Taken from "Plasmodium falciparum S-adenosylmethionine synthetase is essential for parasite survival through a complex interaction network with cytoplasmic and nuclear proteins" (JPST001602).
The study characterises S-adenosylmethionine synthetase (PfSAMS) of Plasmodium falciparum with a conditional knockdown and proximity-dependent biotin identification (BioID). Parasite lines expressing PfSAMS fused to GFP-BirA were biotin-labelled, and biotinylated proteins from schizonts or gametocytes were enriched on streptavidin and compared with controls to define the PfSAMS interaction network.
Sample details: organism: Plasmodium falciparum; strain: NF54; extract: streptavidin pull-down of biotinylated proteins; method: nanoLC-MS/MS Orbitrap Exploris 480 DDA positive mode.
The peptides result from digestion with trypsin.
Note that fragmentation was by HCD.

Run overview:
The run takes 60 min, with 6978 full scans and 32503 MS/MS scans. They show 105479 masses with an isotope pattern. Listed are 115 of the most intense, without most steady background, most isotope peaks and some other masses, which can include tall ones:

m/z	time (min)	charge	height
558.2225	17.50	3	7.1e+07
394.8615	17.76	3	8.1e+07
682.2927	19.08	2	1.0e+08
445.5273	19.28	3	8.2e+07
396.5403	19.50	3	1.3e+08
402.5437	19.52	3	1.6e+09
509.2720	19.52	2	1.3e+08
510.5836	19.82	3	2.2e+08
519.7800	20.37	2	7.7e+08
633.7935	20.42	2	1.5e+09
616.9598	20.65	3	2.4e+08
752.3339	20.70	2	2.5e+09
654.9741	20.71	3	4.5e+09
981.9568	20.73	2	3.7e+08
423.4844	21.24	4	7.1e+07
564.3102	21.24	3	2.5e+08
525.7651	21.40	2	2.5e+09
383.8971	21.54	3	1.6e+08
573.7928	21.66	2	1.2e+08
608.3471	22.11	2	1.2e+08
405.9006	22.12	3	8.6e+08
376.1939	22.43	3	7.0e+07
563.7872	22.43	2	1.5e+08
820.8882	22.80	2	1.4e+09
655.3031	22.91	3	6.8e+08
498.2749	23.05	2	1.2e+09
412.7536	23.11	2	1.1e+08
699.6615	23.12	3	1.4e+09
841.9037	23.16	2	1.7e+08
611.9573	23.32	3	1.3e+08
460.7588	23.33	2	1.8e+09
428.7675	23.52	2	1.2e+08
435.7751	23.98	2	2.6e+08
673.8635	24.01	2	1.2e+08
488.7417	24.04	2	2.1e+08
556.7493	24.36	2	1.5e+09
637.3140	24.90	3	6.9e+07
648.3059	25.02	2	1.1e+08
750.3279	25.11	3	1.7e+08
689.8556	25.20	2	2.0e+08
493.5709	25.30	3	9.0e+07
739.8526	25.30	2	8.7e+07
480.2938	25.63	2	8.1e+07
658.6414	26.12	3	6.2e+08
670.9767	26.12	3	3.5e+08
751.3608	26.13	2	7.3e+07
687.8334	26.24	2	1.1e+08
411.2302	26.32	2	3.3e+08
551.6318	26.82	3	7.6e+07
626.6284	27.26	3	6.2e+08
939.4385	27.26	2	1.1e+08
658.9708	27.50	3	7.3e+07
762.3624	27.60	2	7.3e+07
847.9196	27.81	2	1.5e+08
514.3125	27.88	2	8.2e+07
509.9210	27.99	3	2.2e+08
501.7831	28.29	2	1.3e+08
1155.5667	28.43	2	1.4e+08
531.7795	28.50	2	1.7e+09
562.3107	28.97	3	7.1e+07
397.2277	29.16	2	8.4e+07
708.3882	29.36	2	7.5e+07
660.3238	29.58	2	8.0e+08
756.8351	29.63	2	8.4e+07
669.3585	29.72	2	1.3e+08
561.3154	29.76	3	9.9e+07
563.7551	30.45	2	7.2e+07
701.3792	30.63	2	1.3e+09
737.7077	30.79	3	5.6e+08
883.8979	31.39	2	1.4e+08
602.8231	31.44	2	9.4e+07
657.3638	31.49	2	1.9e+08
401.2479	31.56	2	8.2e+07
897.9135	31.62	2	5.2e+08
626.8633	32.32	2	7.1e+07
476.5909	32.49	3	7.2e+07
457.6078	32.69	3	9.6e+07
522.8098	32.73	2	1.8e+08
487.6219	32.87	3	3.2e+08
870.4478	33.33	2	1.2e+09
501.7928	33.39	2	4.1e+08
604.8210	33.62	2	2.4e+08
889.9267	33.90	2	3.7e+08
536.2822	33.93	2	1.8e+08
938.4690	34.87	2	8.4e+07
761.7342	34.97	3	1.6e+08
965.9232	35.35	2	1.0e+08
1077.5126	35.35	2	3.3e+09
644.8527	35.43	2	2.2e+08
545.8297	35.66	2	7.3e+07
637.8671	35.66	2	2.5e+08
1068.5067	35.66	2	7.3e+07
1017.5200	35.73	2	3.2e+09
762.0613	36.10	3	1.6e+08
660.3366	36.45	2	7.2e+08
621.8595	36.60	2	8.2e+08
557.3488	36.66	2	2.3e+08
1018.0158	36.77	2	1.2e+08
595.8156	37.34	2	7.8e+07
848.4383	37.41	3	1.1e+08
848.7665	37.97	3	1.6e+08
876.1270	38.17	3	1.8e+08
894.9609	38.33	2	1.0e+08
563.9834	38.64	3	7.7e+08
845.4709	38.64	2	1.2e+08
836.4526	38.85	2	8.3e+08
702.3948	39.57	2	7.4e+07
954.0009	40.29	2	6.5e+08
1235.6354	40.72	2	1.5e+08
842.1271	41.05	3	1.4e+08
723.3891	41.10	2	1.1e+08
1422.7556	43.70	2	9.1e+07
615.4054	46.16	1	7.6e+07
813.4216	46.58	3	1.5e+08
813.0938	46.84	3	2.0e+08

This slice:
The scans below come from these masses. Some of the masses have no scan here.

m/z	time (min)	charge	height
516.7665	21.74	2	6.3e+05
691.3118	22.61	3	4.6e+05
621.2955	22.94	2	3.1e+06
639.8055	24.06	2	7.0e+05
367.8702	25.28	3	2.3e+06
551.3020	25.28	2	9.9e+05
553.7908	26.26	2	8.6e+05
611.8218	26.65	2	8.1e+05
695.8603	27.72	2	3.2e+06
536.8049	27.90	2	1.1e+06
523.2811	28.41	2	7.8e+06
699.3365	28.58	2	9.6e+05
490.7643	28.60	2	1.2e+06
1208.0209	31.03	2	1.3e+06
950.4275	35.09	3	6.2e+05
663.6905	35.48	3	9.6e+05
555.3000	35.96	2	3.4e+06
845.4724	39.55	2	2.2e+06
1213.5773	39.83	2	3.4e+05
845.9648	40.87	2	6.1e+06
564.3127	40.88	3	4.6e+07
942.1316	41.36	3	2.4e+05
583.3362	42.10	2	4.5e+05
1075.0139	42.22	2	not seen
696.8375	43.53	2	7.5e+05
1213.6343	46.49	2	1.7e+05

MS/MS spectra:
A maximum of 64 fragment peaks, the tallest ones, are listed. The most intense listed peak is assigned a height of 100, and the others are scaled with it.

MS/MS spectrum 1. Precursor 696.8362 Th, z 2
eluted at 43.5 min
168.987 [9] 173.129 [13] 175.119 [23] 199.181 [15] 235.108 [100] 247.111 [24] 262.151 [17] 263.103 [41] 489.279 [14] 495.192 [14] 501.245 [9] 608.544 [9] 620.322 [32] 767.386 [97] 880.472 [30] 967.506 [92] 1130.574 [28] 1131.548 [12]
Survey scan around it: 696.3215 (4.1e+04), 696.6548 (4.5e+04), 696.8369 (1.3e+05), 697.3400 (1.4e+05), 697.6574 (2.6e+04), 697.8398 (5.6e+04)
Explained peaks:
175.119,y1 +R
489.279,y4 +NSI
620.322,y5 +M
767.386,y6 +F
880.472,y7 +I
967.506,y8 +S
1130.574,y9 +Y
263.103,b2 +DF
495.192,b4-H2O
235.108,a2
ID: DFYSIFMNSIR 99%

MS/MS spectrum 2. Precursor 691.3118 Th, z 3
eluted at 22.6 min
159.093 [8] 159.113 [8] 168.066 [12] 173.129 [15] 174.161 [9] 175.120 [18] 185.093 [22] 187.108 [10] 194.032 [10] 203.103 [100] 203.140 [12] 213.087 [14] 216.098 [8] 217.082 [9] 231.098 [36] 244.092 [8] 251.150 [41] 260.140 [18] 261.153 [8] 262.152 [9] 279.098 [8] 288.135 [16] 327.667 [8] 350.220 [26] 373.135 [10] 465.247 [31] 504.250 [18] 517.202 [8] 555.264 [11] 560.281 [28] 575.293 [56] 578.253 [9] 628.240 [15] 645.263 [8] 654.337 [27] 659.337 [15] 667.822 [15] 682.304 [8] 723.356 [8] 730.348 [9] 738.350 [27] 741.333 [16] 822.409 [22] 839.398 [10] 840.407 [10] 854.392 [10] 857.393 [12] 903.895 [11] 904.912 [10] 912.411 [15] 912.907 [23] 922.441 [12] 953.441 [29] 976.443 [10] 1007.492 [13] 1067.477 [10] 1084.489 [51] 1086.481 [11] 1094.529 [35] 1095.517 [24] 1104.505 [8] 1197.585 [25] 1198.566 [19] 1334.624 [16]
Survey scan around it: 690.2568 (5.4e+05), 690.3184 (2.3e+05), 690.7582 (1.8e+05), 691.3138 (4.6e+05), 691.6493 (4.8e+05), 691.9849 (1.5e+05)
Explained peaks:
175.120,y1 +R
262.152,y2 +S
504.250,y4 +NQ
575.293,y5 +A
738.350,y6 +Y
839.398,y7 +T
953.441,y8 +N
1084.489,y9 +M
1197.585,y10 +I
1334.624,y11 +H
667.822,y11++
857.393,y14++ +DTY
231.098,b2 +TE
1067.477,y9-NH3
912.411,y15-H2O++
912.907,y15-NH3++
213.087,b2-H2O
203.103,a2
216.098,internal NT
217.082,internal DT
244.092,internal QD
251.150,internal HI
373.135,internal EQD
517.202,internal DTYH
840.407,y7 isotope
ID: TEQDTYHIMNTYANQSR 99%

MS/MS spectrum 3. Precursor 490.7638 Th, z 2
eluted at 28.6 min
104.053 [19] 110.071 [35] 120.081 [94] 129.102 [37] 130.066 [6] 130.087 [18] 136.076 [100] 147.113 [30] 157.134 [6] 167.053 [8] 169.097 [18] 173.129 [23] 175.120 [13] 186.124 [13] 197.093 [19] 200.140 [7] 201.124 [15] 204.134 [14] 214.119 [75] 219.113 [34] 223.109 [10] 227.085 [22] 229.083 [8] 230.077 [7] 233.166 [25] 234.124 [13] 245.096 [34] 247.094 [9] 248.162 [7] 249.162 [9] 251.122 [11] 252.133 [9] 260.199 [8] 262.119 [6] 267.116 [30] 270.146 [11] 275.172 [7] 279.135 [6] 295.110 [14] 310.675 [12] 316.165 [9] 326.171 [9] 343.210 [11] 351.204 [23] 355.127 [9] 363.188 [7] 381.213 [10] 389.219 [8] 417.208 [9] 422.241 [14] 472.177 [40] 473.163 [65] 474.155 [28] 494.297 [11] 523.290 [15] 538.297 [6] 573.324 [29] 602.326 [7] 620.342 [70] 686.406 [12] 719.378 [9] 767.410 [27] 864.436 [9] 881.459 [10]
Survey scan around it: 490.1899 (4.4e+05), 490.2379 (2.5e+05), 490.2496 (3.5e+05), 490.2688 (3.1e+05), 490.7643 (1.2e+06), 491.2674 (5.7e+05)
Explained peaks:
147.113,y1 +K
204.134,y2 +G
351.204,y3 +F
422.241,y4 +A
523.290,y5 +T
620.342,y6 +P
310.675,y6++
767.410,y7 +F
881.459,y8 +N
214.119,b2 +VN
129.102,y1-H2O
130.087,y1-NH3
602.326,y6-H2O
197.093,b2-NH3
186.124,a2
252.133,internal PTA-H2O
270.146,internal PTA
120.081,Imm-F
ID: VNFPTAFGK 99%

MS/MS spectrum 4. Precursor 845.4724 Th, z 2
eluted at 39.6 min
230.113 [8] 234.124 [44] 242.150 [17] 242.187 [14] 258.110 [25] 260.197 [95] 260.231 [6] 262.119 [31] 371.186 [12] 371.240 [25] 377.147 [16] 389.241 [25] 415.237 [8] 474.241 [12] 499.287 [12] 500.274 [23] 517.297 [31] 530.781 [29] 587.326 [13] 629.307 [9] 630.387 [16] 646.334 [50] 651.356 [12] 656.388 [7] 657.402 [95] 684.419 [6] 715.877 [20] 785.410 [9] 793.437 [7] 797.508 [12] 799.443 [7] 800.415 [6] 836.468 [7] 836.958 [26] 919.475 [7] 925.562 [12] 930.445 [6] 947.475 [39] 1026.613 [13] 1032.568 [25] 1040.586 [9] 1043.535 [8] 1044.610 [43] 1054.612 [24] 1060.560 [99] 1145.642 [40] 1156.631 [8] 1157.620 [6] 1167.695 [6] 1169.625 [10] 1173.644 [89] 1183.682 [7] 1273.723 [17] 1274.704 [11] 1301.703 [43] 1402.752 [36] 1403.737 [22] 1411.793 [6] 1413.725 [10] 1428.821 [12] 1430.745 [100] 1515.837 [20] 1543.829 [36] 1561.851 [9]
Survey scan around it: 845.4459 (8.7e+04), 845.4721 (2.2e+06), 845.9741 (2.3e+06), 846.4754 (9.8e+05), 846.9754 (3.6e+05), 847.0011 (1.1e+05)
Explained peaks:
260.197,y2 +LK
389.241,y3 +E
517.297,y4 +Q
630.387,y5 +I
1044.610,y9
657.402,y11++ +LR
1428.821,y12 +D
262.119,b2 +NF
377.147,b3 +D
646.334,b5 +LR
947.475,b8 +PGF
474.241,b8++
1060.560,b9 +I
530.781,b9++
1173.644,b10 +I
587.326,b10++
1301.703,b11 +Q
651.356,b11++
1430.745,b12 +E
715.877,b12++
1543.829,b13 +L
242.187,y2-H2O
499.287,y4-H2O
500.274,y4-NH3
1183.682,y10-NH3
1411.793,y12-NH3
629.307,b5-NH3
930.445,b8-NH3
1043.535,b9-NH3
1413.725,b12-NH3
234.124,a2
919.475,a8
1032.568,a9
1145.642,a10
1402.752,a12
1515.837,a13
836.468,parent-H2O++
836.958,parent-NH3++
230.113,internal QE-CO
242.150,internal IQ
258.110,internal QE
415.237,internal PGFI
ID: NFDLRPGFIIQELK 99%

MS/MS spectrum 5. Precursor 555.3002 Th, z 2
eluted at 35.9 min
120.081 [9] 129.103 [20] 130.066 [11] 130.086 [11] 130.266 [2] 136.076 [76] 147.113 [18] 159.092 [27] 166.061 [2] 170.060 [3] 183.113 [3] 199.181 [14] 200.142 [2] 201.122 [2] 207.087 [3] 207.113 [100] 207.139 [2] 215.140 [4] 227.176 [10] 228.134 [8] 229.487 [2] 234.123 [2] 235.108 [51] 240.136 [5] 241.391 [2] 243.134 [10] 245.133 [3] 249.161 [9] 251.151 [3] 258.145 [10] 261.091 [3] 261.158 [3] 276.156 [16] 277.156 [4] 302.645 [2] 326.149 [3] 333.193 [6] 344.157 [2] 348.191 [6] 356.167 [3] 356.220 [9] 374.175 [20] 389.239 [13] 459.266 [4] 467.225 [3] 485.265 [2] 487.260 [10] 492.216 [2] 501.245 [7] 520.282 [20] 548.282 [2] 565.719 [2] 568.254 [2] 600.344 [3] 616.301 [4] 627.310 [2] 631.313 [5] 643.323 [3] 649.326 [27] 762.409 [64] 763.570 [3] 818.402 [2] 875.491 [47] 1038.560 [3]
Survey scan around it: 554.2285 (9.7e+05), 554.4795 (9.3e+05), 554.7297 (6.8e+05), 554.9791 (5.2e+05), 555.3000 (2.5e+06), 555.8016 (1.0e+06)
Explained peaks:
147.113,y1 +K
276.156,y2 +E
389.239,y3 +L
520.282,y4 +M
649.326,y5 +E
762.409,y6 +L
875.491,y7 +I
1038.560,y8 +Y
235.108,b2 +AY
348.191,b3 +I
129.103,y1-H2O
130.086,y1-NH3
258.145,y2-H2O
631.313,y5-H2O
207.113,a2
199.181,internal IL-CO
215.140,internal LE-CO
227.176,internal IL
243.134,internal LE
245.133,internal ML
249.161,internal YI-CO
261.091,internal EM
277.156,internal YI
356.167,internal LEM-H2O
356.220,internal ILE
374.175,internal LEM
487.260,internal ILEM
136.076,Imm-Y
ID: AYILEMLEK 99%

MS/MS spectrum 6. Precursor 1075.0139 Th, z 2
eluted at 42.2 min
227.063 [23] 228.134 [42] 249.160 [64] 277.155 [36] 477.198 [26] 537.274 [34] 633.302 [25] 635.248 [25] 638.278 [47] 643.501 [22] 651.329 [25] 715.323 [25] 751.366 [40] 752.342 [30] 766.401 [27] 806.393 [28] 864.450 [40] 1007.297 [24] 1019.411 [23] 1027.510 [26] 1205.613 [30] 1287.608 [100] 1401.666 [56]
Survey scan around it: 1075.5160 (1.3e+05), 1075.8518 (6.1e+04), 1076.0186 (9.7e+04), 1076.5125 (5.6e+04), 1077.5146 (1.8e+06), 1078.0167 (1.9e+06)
Explained peaks:
638.278,y5
751.366,y6 +L
864.450,y7 +L
1027.510,y8 +Y
1287.608,y10 +PY
1401.666,y11 +N
277.155,b2 +LY
806.393,y13-NH3++
249.160,a2
228.134,internal NI
537.274,internal PYYL
ID: LYEDNINPYYLLNDFDK 90%

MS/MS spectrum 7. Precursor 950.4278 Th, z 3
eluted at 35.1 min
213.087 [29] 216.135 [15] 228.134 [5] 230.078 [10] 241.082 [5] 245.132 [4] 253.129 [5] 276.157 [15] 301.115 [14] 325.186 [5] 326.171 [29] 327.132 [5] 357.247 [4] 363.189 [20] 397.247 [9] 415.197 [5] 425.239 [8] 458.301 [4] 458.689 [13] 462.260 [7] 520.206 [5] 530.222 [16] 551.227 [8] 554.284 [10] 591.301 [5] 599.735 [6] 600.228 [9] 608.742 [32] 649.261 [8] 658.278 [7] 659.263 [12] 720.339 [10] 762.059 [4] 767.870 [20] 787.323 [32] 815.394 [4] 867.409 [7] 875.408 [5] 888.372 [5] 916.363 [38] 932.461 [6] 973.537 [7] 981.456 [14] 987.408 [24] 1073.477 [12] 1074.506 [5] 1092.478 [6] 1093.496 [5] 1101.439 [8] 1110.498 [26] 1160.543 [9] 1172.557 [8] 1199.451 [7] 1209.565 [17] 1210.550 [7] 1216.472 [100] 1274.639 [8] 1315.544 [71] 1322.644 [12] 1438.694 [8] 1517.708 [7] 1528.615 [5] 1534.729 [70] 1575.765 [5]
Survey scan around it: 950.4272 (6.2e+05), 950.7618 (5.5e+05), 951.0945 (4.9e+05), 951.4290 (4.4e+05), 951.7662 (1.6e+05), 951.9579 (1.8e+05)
Explained peaks:
276.157,y2 +KE
363.189,y3 +S
462.260,y4 +V
591.301,y5 +E
720.339,y6 +E
867.409,y7 +F
981.456,y8 +N
1110.498,y9 +E
1209.565,y10 +V
1322.644,y11 +L
1534.729,y13 +PD
767.870,y13++
1160.543,y20++
415.197,b3 +REE
530.222,b4 +D
659.263,b5 +E
787.323,b6 +Q
916.363,b7 +E
458.689,b7++
987.408,b8 +A
1101.439,b9 +N
551.227,b9++
1216.472,b10 +D
608.742,b10++
1315.544,b11 +V
658.278,b11++
1092.478,y9-H2O
1517.708,y13-NH3
1199.451,b10-NH3
599.735,b10-H2O++
600.228,b10-NH3++
649.261,b11-H2O++
888.372,a7
213.087,internal PD
216.135,internal SK
230.078,internal ND
301.115,internal AND
326.171,internal PDL
425.239,internal VPDL
520.206,internal ENFE
554.284,internal PDLVE
ID: REEDEQEANDVPDLVENFEEVSKE 99%

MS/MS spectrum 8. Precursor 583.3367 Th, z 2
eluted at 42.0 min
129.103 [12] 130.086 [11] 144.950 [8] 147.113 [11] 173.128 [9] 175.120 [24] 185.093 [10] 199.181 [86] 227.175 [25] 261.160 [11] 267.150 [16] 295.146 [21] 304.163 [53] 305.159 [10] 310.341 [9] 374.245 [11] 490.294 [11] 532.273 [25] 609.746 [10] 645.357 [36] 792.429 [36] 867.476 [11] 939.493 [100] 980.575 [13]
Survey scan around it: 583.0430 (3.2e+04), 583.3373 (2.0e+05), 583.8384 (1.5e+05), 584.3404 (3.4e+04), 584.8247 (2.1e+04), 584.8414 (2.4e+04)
Explained peaks:
175.120,y1 +R
304.163,y2 +E
532.273,y4 +ID
645.357,y5 +I
792.429,y6 +F
939.493,y7 +F
227.175,b2 +LI
374.245,b3 +F
199.181,a2
261.160,internal IF
267.150,internal FF-CO
295.146,internal FF
ID: LIFFIIDER 99%

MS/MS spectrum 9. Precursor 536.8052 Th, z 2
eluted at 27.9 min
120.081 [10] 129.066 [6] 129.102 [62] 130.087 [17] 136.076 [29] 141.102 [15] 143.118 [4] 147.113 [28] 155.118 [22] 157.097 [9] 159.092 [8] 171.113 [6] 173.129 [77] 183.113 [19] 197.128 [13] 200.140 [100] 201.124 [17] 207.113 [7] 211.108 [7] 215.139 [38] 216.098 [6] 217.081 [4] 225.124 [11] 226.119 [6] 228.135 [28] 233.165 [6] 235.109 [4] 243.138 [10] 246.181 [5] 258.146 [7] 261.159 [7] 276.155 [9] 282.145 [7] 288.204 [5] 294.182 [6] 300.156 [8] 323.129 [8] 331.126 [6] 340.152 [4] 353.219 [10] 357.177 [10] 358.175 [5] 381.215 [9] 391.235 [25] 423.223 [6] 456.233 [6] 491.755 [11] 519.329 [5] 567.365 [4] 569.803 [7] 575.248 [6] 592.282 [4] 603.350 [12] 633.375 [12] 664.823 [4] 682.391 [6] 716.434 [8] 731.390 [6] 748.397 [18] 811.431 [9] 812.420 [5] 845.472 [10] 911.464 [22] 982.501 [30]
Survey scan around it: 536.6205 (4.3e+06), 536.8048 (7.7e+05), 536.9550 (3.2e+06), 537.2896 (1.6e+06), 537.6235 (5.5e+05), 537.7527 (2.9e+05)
Explained peaks:
288.204,y2 +LR
603.350,y5 +SVE
716.434,y6 +L
845.472,y7 +E
228.135,b2 +LN
357.177,b3 +E
211.108,b2-NH3
340.152,b3-NH3
200.140,a2
ID: LNELSVELR 98%
Probable co-eluting peptide: NIEIGVAYDNKPFK, charge 3, m/z 536.62; its peaks: y1 147.113, y2 294.182, y3 391.235, y4 519.329, y5 633.375, y6 748.397, y7 911.464, y8 982.501

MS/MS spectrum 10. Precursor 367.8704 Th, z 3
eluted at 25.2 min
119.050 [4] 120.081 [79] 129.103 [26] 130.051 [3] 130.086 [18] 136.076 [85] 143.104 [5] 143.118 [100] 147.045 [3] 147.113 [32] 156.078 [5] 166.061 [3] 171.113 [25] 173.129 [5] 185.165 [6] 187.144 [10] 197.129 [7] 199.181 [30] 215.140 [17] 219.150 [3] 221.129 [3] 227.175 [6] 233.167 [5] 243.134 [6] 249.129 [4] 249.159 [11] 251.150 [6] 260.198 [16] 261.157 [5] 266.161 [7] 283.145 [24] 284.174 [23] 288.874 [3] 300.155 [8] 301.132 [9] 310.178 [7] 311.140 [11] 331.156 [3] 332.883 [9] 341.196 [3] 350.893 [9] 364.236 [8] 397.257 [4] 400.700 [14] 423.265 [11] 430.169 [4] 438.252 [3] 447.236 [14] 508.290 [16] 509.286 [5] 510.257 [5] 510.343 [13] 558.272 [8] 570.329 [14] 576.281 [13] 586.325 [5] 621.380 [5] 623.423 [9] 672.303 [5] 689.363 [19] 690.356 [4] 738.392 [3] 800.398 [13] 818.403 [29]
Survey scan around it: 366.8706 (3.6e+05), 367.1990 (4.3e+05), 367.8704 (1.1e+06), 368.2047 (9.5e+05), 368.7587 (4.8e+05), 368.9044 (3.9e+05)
Explained peaks:
147.113,y1 +K
284.174,y2 +H
447.236,y3 +Y
576.281,y4 +E
689.363,y5 +I
818.403,y6 +E
171.113,b2 +LG
129.103,y1-H2O
130.086,y1-NH3
266.161,y2-H2O
558.272,y4-H2O
800.398,y6-H2O
400.700,y6-H2O++
143.118,a2
215.140,internal IE-CO
243.134,internal IE
300.155,internal GIE
301.132,internal YH
136.076,Imm-Y
ID: LGIEIEYHK 99%

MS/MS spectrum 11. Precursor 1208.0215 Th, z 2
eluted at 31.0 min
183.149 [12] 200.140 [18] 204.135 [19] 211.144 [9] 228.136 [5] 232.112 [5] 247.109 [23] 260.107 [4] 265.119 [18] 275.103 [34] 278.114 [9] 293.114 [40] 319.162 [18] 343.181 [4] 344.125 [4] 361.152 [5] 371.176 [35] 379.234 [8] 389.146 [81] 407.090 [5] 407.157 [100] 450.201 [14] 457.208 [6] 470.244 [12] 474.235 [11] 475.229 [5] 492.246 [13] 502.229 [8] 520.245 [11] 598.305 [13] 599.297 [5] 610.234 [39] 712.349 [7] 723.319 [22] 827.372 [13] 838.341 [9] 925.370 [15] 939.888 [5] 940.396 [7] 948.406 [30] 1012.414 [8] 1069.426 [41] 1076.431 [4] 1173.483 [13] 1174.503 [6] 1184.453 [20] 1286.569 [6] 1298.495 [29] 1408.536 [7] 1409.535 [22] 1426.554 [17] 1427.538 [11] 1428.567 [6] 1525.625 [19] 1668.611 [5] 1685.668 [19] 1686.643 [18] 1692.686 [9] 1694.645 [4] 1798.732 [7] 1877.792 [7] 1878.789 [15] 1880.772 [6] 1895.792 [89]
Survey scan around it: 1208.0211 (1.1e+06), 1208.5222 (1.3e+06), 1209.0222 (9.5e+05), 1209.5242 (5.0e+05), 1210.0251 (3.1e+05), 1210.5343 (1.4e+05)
Explained peaks:
204.135,y2 +GK
319.162,y3 +D
450.201,y4 +M
610.234,y5 +C(cam)
723.319,y6 +I
838.341,y7 +D
925.370,y8 +S
1012.414,y9 +S
1069.426,y10 +G
1184.453,y11 +D
1298.495,y12 +N
1426.554,y13 +Q
1525.625,y14 +V
1685.668,y15 +C(cam)
1798.732,y16 +L
1895.792,y17 +P
948.406,y17++
293.114,b2 +EY
407.157,b3 +N
520.245,b4 +I
1692.686,b15
1408.536,y13-H2O
1409.535,y13-NH3
1668.611,y15-NH3
1877.792,y17-H2O
1878.789,y17-NH3
939.888,y17-NH3++
275.103,b2-H2O
389.146,b3-H2O
502.229,b4-H2O
265.119,a2
492.246,a4
183.149,internal IP-CO
200.140,internal NI-CO
211.144,internal IP
228.136,internal NI
232.112,internal C(cam)V-CO
260.107,internal C(cam)V
278.114,internal YN
371.176,internal PLC(cam)
470.244,internal PLC(cam)V
598.305,internal PLC(cam)VQ
712.349,internal PLC(cam)VQN
940.396,y17-NH3++ isotope
ID: EYNIPLC(cam)VQNDGSSDIC(cam)MDGK 99%

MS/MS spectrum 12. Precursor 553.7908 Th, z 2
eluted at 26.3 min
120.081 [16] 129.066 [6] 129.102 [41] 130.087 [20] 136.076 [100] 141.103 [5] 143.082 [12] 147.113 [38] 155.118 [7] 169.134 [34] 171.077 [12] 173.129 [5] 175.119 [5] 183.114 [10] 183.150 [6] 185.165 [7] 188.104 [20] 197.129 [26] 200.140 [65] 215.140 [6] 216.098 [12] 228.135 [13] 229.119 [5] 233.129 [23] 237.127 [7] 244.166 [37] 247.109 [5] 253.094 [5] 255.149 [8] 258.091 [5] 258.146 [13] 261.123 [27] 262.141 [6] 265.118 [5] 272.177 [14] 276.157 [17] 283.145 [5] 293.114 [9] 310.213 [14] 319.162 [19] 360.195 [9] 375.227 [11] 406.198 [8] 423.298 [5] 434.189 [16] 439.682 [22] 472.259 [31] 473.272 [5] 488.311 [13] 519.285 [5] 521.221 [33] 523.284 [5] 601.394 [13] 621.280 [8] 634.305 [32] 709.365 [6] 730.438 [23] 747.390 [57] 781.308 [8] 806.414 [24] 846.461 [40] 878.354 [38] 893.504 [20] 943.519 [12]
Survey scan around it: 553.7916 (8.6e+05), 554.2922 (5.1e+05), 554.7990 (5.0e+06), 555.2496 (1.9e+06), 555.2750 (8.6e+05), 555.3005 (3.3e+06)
Explained peaks:
147.113,y1 +K
262.141,y2 +D
319.162,y3 +G
434.189,y4 +N(deam)
521.221,y5 +S
634.305,y6 +L
747.390,y7 +L
846.461,y8 +V
943.519,y9 +P
472.259,y9++
261.123,b2 +YP
360.195,b3 +V
473.272,b4 +L
129.102,y1-H2O
130.087,y1-NH3
233.129,a2
169.134,internal PV-CO
197.129,internal PV
310.213,internal PVL
423.298,internal PVLL
136.076,Imm-Y
ID: YPVLLSN(deam)GDK 99%

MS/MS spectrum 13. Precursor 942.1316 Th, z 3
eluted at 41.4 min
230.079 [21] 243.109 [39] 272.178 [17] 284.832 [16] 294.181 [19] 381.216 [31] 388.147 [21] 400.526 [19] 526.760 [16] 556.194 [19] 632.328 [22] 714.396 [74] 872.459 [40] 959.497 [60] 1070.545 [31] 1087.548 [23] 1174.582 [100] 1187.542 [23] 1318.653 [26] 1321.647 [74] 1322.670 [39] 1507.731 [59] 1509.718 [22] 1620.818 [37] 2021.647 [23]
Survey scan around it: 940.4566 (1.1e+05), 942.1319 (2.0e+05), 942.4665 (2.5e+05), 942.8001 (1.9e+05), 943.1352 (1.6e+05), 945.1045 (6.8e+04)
Explained peaks:
294.181,y2 +FK
381.216,y3 +S
714.396,y6 +PHV
872.459,y8 +GT
959.497,y9 +S
1087.548,y10 +Q
1174.582,y11 +S
1321.647,y12 +F
1507.731,y13 +W
1620.818,y14 +L
388.147,b4
556.194,b6-NH3
1187.542,b11-NH3
230.079,internal DN
243.109,internal NQ
ID: ADNSANLNQYLLWFSQSGTPHVSFK 90%

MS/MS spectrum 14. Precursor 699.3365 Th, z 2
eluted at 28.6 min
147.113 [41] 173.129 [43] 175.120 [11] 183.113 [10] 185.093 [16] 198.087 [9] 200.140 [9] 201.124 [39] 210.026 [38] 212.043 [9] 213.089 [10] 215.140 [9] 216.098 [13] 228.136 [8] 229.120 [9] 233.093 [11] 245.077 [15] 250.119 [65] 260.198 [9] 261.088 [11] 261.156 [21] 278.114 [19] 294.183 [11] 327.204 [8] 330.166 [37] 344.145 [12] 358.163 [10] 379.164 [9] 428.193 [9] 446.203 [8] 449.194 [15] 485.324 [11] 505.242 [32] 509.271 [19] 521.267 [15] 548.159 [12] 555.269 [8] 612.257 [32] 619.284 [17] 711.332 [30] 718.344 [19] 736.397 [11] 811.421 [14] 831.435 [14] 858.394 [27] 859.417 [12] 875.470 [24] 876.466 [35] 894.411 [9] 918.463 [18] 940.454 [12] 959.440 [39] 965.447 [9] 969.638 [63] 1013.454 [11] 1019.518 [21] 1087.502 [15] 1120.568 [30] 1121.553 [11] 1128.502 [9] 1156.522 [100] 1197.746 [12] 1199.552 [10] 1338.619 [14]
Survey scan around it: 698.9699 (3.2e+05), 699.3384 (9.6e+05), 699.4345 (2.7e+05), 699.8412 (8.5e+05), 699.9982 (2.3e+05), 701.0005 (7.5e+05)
Explained peaks:
147.113,y1 +K
505.242,y4 +WGD
619.284,y5 +N
718.344,y6 +V
831.435,y7 +I
918.463,y8 +S
1019.518,y9 +T
1120.568,y10 +T
278.114,b2 +NY
379.164,b3 +T
261.088,b2-NH3
250.119,a2
327.204,internal IVN
ID: NYTTSIVNWGDK 90%

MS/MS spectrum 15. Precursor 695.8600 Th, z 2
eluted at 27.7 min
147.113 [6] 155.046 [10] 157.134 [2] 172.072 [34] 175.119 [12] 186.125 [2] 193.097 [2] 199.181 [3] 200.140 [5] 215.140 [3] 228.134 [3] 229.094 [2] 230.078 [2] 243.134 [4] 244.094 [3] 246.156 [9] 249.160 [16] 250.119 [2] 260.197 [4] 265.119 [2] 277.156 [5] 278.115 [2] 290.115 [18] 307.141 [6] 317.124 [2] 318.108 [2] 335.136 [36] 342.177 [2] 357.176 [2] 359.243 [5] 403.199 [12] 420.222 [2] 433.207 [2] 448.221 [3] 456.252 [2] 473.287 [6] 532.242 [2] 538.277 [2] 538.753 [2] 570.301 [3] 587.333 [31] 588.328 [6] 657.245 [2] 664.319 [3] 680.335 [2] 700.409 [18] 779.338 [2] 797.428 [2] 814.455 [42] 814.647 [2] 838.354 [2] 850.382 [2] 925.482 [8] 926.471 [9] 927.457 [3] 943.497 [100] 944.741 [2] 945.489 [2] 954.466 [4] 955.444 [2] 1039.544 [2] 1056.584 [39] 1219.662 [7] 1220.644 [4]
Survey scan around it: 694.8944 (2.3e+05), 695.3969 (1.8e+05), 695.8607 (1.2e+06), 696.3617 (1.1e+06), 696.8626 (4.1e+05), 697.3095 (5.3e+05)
Explained peaks:
175.119,y1 +R
246.156,y2 +A
359.243,y3 +I
473.287,y4 +N
587.333,y5 +N
700.409,y6 +I
814.455,y7 +N
943.497,y8 +E
1056.584,y9 +I
172.072,b2 +GN
335.136,b3 +Y
448.221,b4 +I
456.252,y4-NH3
570.301,y5-NH3
797.428,y7-NH3
925.482,y8-H2O
926.471,y8-NH3
155.046,b2-NH3
317.124,b3-H2O
318.108,b3-NH3
307.141,a3
420.222,a4
200.140,internal NI-CO
215.140,internal IE-CO
228.134,internal NI
229.094,internal NN
243.134,internal IE
244.094,internal EN
249.160,internal YI-CO
250.119,internal NY-CO
277.156,internal YI
278.115,internal NY
342.177,internal NIN
357.176,internal IEN
ID: GNYIENINNIAR 99%

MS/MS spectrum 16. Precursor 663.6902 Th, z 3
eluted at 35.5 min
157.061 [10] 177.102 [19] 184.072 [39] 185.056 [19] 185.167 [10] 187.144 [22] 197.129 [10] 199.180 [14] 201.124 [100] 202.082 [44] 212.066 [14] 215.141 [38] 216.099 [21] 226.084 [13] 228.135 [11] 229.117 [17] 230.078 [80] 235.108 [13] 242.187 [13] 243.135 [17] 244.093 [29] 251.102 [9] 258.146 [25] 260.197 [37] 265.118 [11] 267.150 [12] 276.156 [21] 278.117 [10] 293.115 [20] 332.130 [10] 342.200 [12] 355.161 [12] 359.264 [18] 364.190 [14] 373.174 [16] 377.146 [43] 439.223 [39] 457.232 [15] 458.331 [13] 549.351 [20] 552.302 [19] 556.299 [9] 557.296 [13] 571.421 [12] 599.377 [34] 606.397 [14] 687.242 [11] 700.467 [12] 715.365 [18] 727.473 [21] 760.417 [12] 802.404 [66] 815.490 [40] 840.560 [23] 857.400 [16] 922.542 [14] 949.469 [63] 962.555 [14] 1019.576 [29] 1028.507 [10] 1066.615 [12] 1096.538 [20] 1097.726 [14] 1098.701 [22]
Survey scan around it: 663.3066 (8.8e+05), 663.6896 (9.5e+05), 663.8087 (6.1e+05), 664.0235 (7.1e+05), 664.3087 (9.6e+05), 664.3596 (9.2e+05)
Explained peaks:
260.197,y2 +IK
359.264,y3 +V
458.331,y4 +V
571.421,y5 +I
700.467,y6 +E
815.490,y7 +D
962.555,y8 +F
1019.576,y9 +G
244.093,b2 +NE
857.400,b7
242.187,y2-H2O
226.084,b2-H2O
216.099,a2
ID: NENIKEELGFDEIVVIK 99%
Probable co-eluting peptide: NDFFSYLYEK, charge 2, m/z 663.31; its peaks: b2 230.078, y2 276.156, b3 377.146, y4 552.302, y5 715.365, y6 802.404, y7 949.469, y8 1096.538

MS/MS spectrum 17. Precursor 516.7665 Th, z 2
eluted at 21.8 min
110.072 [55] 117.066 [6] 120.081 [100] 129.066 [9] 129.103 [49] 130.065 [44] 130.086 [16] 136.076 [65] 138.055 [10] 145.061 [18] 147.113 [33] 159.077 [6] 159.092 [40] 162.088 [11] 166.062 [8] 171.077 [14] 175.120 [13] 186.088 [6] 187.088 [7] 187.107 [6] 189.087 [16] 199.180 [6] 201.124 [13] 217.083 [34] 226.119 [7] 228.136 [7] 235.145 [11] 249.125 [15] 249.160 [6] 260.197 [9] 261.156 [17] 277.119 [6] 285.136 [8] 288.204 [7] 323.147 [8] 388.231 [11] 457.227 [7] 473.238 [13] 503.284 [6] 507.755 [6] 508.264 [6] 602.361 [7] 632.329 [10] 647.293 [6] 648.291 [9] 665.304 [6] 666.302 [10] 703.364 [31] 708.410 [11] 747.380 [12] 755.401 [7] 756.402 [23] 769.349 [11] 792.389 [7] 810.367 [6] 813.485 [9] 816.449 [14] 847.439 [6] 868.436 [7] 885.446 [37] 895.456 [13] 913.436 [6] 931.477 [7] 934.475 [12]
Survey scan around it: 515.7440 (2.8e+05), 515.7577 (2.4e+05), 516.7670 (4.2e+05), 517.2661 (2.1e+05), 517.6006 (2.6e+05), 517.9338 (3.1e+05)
Explained peaks:
147.113,y1 +K
261.156,y2 +N
503.284,y4 +EL
632.329,y5 +E
703.364,y6 +A
816.449,y7 +I
931.477,y8 +D
217.083,b2 +TD
129.103,y1-H2O
130.086,y1-NH3
189.087,a2
507.755,parent-H2O++
ID: TDIAEELNK 99%

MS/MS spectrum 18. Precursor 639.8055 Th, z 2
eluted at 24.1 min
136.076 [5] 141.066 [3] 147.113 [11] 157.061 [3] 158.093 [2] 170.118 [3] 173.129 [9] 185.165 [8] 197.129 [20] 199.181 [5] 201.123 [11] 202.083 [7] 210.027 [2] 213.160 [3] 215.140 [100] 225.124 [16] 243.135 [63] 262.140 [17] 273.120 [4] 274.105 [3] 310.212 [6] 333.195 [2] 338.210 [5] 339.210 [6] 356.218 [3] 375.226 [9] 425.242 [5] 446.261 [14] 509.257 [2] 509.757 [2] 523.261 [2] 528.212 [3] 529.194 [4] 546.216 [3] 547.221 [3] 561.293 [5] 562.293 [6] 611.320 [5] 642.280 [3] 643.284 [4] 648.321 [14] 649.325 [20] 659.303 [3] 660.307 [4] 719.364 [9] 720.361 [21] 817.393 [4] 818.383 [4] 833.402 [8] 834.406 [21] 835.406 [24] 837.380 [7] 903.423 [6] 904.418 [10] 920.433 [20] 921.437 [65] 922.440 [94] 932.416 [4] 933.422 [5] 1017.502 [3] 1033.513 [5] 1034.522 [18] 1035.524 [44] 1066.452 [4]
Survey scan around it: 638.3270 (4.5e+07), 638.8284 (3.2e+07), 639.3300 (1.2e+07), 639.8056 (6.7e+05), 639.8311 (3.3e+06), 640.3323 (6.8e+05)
Explained peaks: -
ID: not identified

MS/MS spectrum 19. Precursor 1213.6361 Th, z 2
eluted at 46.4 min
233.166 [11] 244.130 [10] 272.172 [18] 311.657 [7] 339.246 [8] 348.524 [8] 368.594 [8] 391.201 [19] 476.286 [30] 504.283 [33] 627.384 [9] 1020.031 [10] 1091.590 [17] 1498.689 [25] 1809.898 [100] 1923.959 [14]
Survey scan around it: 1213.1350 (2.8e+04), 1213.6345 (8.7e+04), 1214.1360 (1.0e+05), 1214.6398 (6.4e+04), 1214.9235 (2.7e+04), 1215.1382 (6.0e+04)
Explained peaks:
272.172,y2 +PR
627.384,y5 +IEI
1091.590,y9
1498.689,y12 +EYD
1809.898,y15 +PTI
504.283,b5
233.166,a2
476.286,a5
244.130,internal SGV
ID: FISGVIPTIEYDFTTDIEIPR 90%

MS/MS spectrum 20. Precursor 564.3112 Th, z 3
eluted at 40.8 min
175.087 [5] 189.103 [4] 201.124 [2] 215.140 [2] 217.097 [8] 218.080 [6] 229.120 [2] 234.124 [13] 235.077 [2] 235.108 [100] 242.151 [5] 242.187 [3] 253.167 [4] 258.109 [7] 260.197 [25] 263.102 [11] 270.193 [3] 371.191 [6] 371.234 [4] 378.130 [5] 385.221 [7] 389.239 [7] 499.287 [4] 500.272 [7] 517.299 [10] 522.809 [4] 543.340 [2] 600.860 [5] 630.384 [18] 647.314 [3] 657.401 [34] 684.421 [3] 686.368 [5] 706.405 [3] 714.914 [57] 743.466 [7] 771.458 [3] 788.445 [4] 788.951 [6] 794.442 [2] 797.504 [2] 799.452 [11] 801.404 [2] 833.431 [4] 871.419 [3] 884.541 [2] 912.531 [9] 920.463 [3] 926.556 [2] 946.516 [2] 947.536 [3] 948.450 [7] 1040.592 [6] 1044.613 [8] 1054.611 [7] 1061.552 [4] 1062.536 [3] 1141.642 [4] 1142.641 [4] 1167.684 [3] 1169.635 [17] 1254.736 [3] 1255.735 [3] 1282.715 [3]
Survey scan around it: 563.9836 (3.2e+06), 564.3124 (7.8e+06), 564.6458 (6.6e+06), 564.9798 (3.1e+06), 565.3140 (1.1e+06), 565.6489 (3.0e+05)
Compared with scan 4, this peptide measures about 0.98 Da heavier. Recurring here: that scan's y2, y3, y4, y5, y9 and y11++. Moved by the same mass: scan 4's b2 to 263.102, b3 to 378.130, b5 to 647.314, b8 to 948.450, b9 to 1061.552.
Explained peaks:
260.197,y2 +LK
389.239,y3 +E
517.299,y4 +Q
630.384,y5 +I
743.466,y6 +I
1044.613,y9 +PGF
522.809,y9++
600.860,y10++ +R
657.401,y11++ +L
714.914,y12++ +D
788.445,y13++ +F
263.102,b2 +N(deam)F
378.130,b3 +D
647.314,b5 +LR
948.450,b8 +PGF
1061.552,b9 +I
242.187,y2-H2O
371.234,y3-H2O
499.287,y4-H2O
500.272,y4-NH3
706.405,y12-NH3++
235.108,a2
920.463,a8
201.124,internal DL-CO
229.120,internal DL
242.151,internal IQ
258.109,internal QE
270.193,internal LR
371.191,internal IQE
385.221,internal DLR
788.951,y13++ isotope
ID: N(deam)FDLRPGFIIQELK 99%

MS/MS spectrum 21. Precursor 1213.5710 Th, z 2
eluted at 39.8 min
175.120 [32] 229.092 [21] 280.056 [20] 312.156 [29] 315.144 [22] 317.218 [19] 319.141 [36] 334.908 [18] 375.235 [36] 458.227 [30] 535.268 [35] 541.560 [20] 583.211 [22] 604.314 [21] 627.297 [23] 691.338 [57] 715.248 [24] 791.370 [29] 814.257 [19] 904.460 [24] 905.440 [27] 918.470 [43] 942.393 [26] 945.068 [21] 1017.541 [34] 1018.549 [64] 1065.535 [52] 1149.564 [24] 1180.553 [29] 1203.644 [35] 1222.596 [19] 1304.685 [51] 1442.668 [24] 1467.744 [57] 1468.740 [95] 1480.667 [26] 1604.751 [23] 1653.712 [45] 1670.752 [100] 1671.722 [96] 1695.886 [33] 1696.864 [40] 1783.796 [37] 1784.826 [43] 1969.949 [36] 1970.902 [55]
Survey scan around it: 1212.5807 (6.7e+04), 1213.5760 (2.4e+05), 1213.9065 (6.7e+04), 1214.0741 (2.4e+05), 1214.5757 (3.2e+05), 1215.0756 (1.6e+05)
Explained peaks:
317.218,y3 +GIK
791.370,y7
904.460,y8 +L
1017.541,y9 +L
1203.644,y11 +SV
1304.685,y12 +T
1467.744,y13 +Y
583.211,b5-H2O
1468.740,y13 isotope
ID: EENNNMNIYTSVLLNNMDGIK 90%

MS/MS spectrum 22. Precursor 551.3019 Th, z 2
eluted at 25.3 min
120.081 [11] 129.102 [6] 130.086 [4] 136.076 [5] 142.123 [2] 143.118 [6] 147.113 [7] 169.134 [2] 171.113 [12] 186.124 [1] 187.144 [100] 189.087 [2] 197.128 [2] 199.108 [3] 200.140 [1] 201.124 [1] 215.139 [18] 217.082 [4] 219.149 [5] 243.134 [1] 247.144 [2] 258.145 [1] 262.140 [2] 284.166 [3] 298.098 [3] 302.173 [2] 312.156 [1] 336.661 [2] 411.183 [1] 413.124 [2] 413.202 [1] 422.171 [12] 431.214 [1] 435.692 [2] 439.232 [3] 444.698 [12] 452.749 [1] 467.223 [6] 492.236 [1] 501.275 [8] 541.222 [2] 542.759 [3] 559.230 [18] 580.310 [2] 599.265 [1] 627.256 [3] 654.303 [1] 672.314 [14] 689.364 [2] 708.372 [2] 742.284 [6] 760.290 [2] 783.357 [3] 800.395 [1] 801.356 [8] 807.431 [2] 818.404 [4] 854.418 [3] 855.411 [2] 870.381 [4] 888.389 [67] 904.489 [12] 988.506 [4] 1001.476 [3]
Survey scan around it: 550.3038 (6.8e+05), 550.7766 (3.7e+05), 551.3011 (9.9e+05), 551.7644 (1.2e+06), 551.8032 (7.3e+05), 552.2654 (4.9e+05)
The same neutral mass as scan 10, at another charge and at about the same time. Recurring here: that scan's b2, y1, y5 and y6.
Explained peaks:
147.113,y1 +K
689.364,y5
818.404,y6 +E
988.506,y8 +GI
171.113,b2 +LG
129.102,y1-H2O
130.086,y1-NH3
800.395,y6-H2O
143.118,a2
136.076,Imm-Y
ID: LGIEIEYHK 90%

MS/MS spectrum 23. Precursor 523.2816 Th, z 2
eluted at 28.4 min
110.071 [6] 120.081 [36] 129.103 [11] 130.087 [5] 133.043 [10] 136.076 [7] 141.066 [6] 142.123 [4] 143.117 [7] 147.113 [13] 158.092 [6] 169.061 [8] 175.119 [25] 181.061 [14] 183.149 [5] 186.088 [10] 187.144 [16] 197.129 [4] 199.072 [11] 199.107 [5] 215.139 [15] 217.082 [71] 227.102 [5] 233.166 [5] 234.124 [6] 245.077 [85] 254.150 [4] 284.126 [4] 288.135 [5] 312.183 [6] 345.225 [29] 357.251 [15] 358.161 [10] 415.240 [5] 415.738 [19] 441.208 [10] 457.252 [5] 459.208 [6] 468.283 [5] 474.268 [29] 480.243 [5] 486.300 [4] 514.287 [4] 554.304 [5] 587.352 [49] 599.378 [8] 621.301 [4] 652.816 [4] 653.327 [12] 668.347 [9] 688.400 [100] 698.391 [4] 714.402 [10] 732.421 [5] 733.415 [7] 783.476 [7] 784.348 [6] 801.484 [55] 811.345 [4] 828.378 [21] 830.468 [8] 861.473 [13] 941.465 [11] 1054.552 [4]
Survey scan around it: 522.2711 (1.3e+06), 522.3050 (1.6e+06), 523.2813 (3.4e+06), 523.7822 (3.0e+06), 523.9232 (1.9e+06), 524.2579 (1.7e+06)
Explained peaks:
175.119,y1 +R
345.225,y3 +GI
474.268,y4 +E
587.352,y5 +L
688.400,y6 +T
801.484,y7 +L
245.077,b2 +DE
358.161,b3 +L
459.208,b4 +T
158.092,y1-NH3
783.476,y7-H2O
457.252,y8-NH3++
217.082,a2
187.144,internal LT-CO
197.129,internal LT-H2O
215.139,internal LT
ID: DELTLEGIR 99%
Probable co-eluting peptide: MPEGTLIC(cam)NLEHR, charge 3, m/z 523.92; its peaks: y4 554.304, y5 668.347, y6 828.378, y7 941.465, y8 1054.552

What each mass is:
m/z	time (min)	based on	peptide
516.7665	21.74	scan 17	TDIAEELNK
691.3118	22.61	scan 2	TEQDTYHIMNTYANQSR
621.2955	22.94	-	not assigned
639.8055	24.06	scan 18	not assigned
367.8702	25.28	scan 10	LGIEIEYHK
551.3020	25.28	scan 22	LGIEIEYHK
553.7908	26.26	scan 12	YPVLLSN(deam)GDK
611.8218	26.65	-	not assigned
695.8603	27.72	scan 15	GNYIENINNIAR
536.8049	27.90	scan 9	LNELSVELR
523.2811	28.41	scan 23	DELTLEGIR
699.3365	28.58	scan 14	NYTTSIVNWGDK
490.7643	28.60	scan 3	VNFPTAFGK
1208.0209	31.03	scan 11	EYNIPLC(cam)VQNDGSSDIC(cam)MDGK
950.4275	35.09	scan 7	REEDEQEANDVPDLVENFEEVSKE
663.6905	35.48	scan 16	NENIKEELGFDEIVVIK
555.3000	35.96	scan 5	AYILEMLEK
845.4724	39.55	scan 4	NFDLRPGFIIQELK
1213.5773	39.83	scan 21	EENNNMNIYTSVLLNNMDGIK
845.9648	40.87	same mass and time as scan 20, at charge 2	N(deam)FDLRPGFIIQELK
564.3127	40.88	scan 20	N(deam)FDLRPGFIIQELK
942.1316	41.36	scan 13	ADNSANLNQYLLWFSQSGTPHVSFK
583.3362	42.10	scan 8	LIFFIIDER
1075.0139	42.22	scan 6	LYEDNINPYYLLNDFDK
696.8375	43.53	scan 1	DFYSIFMNSIR
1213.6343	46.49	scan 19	FISGVIPTIEYDFTTDIEIPR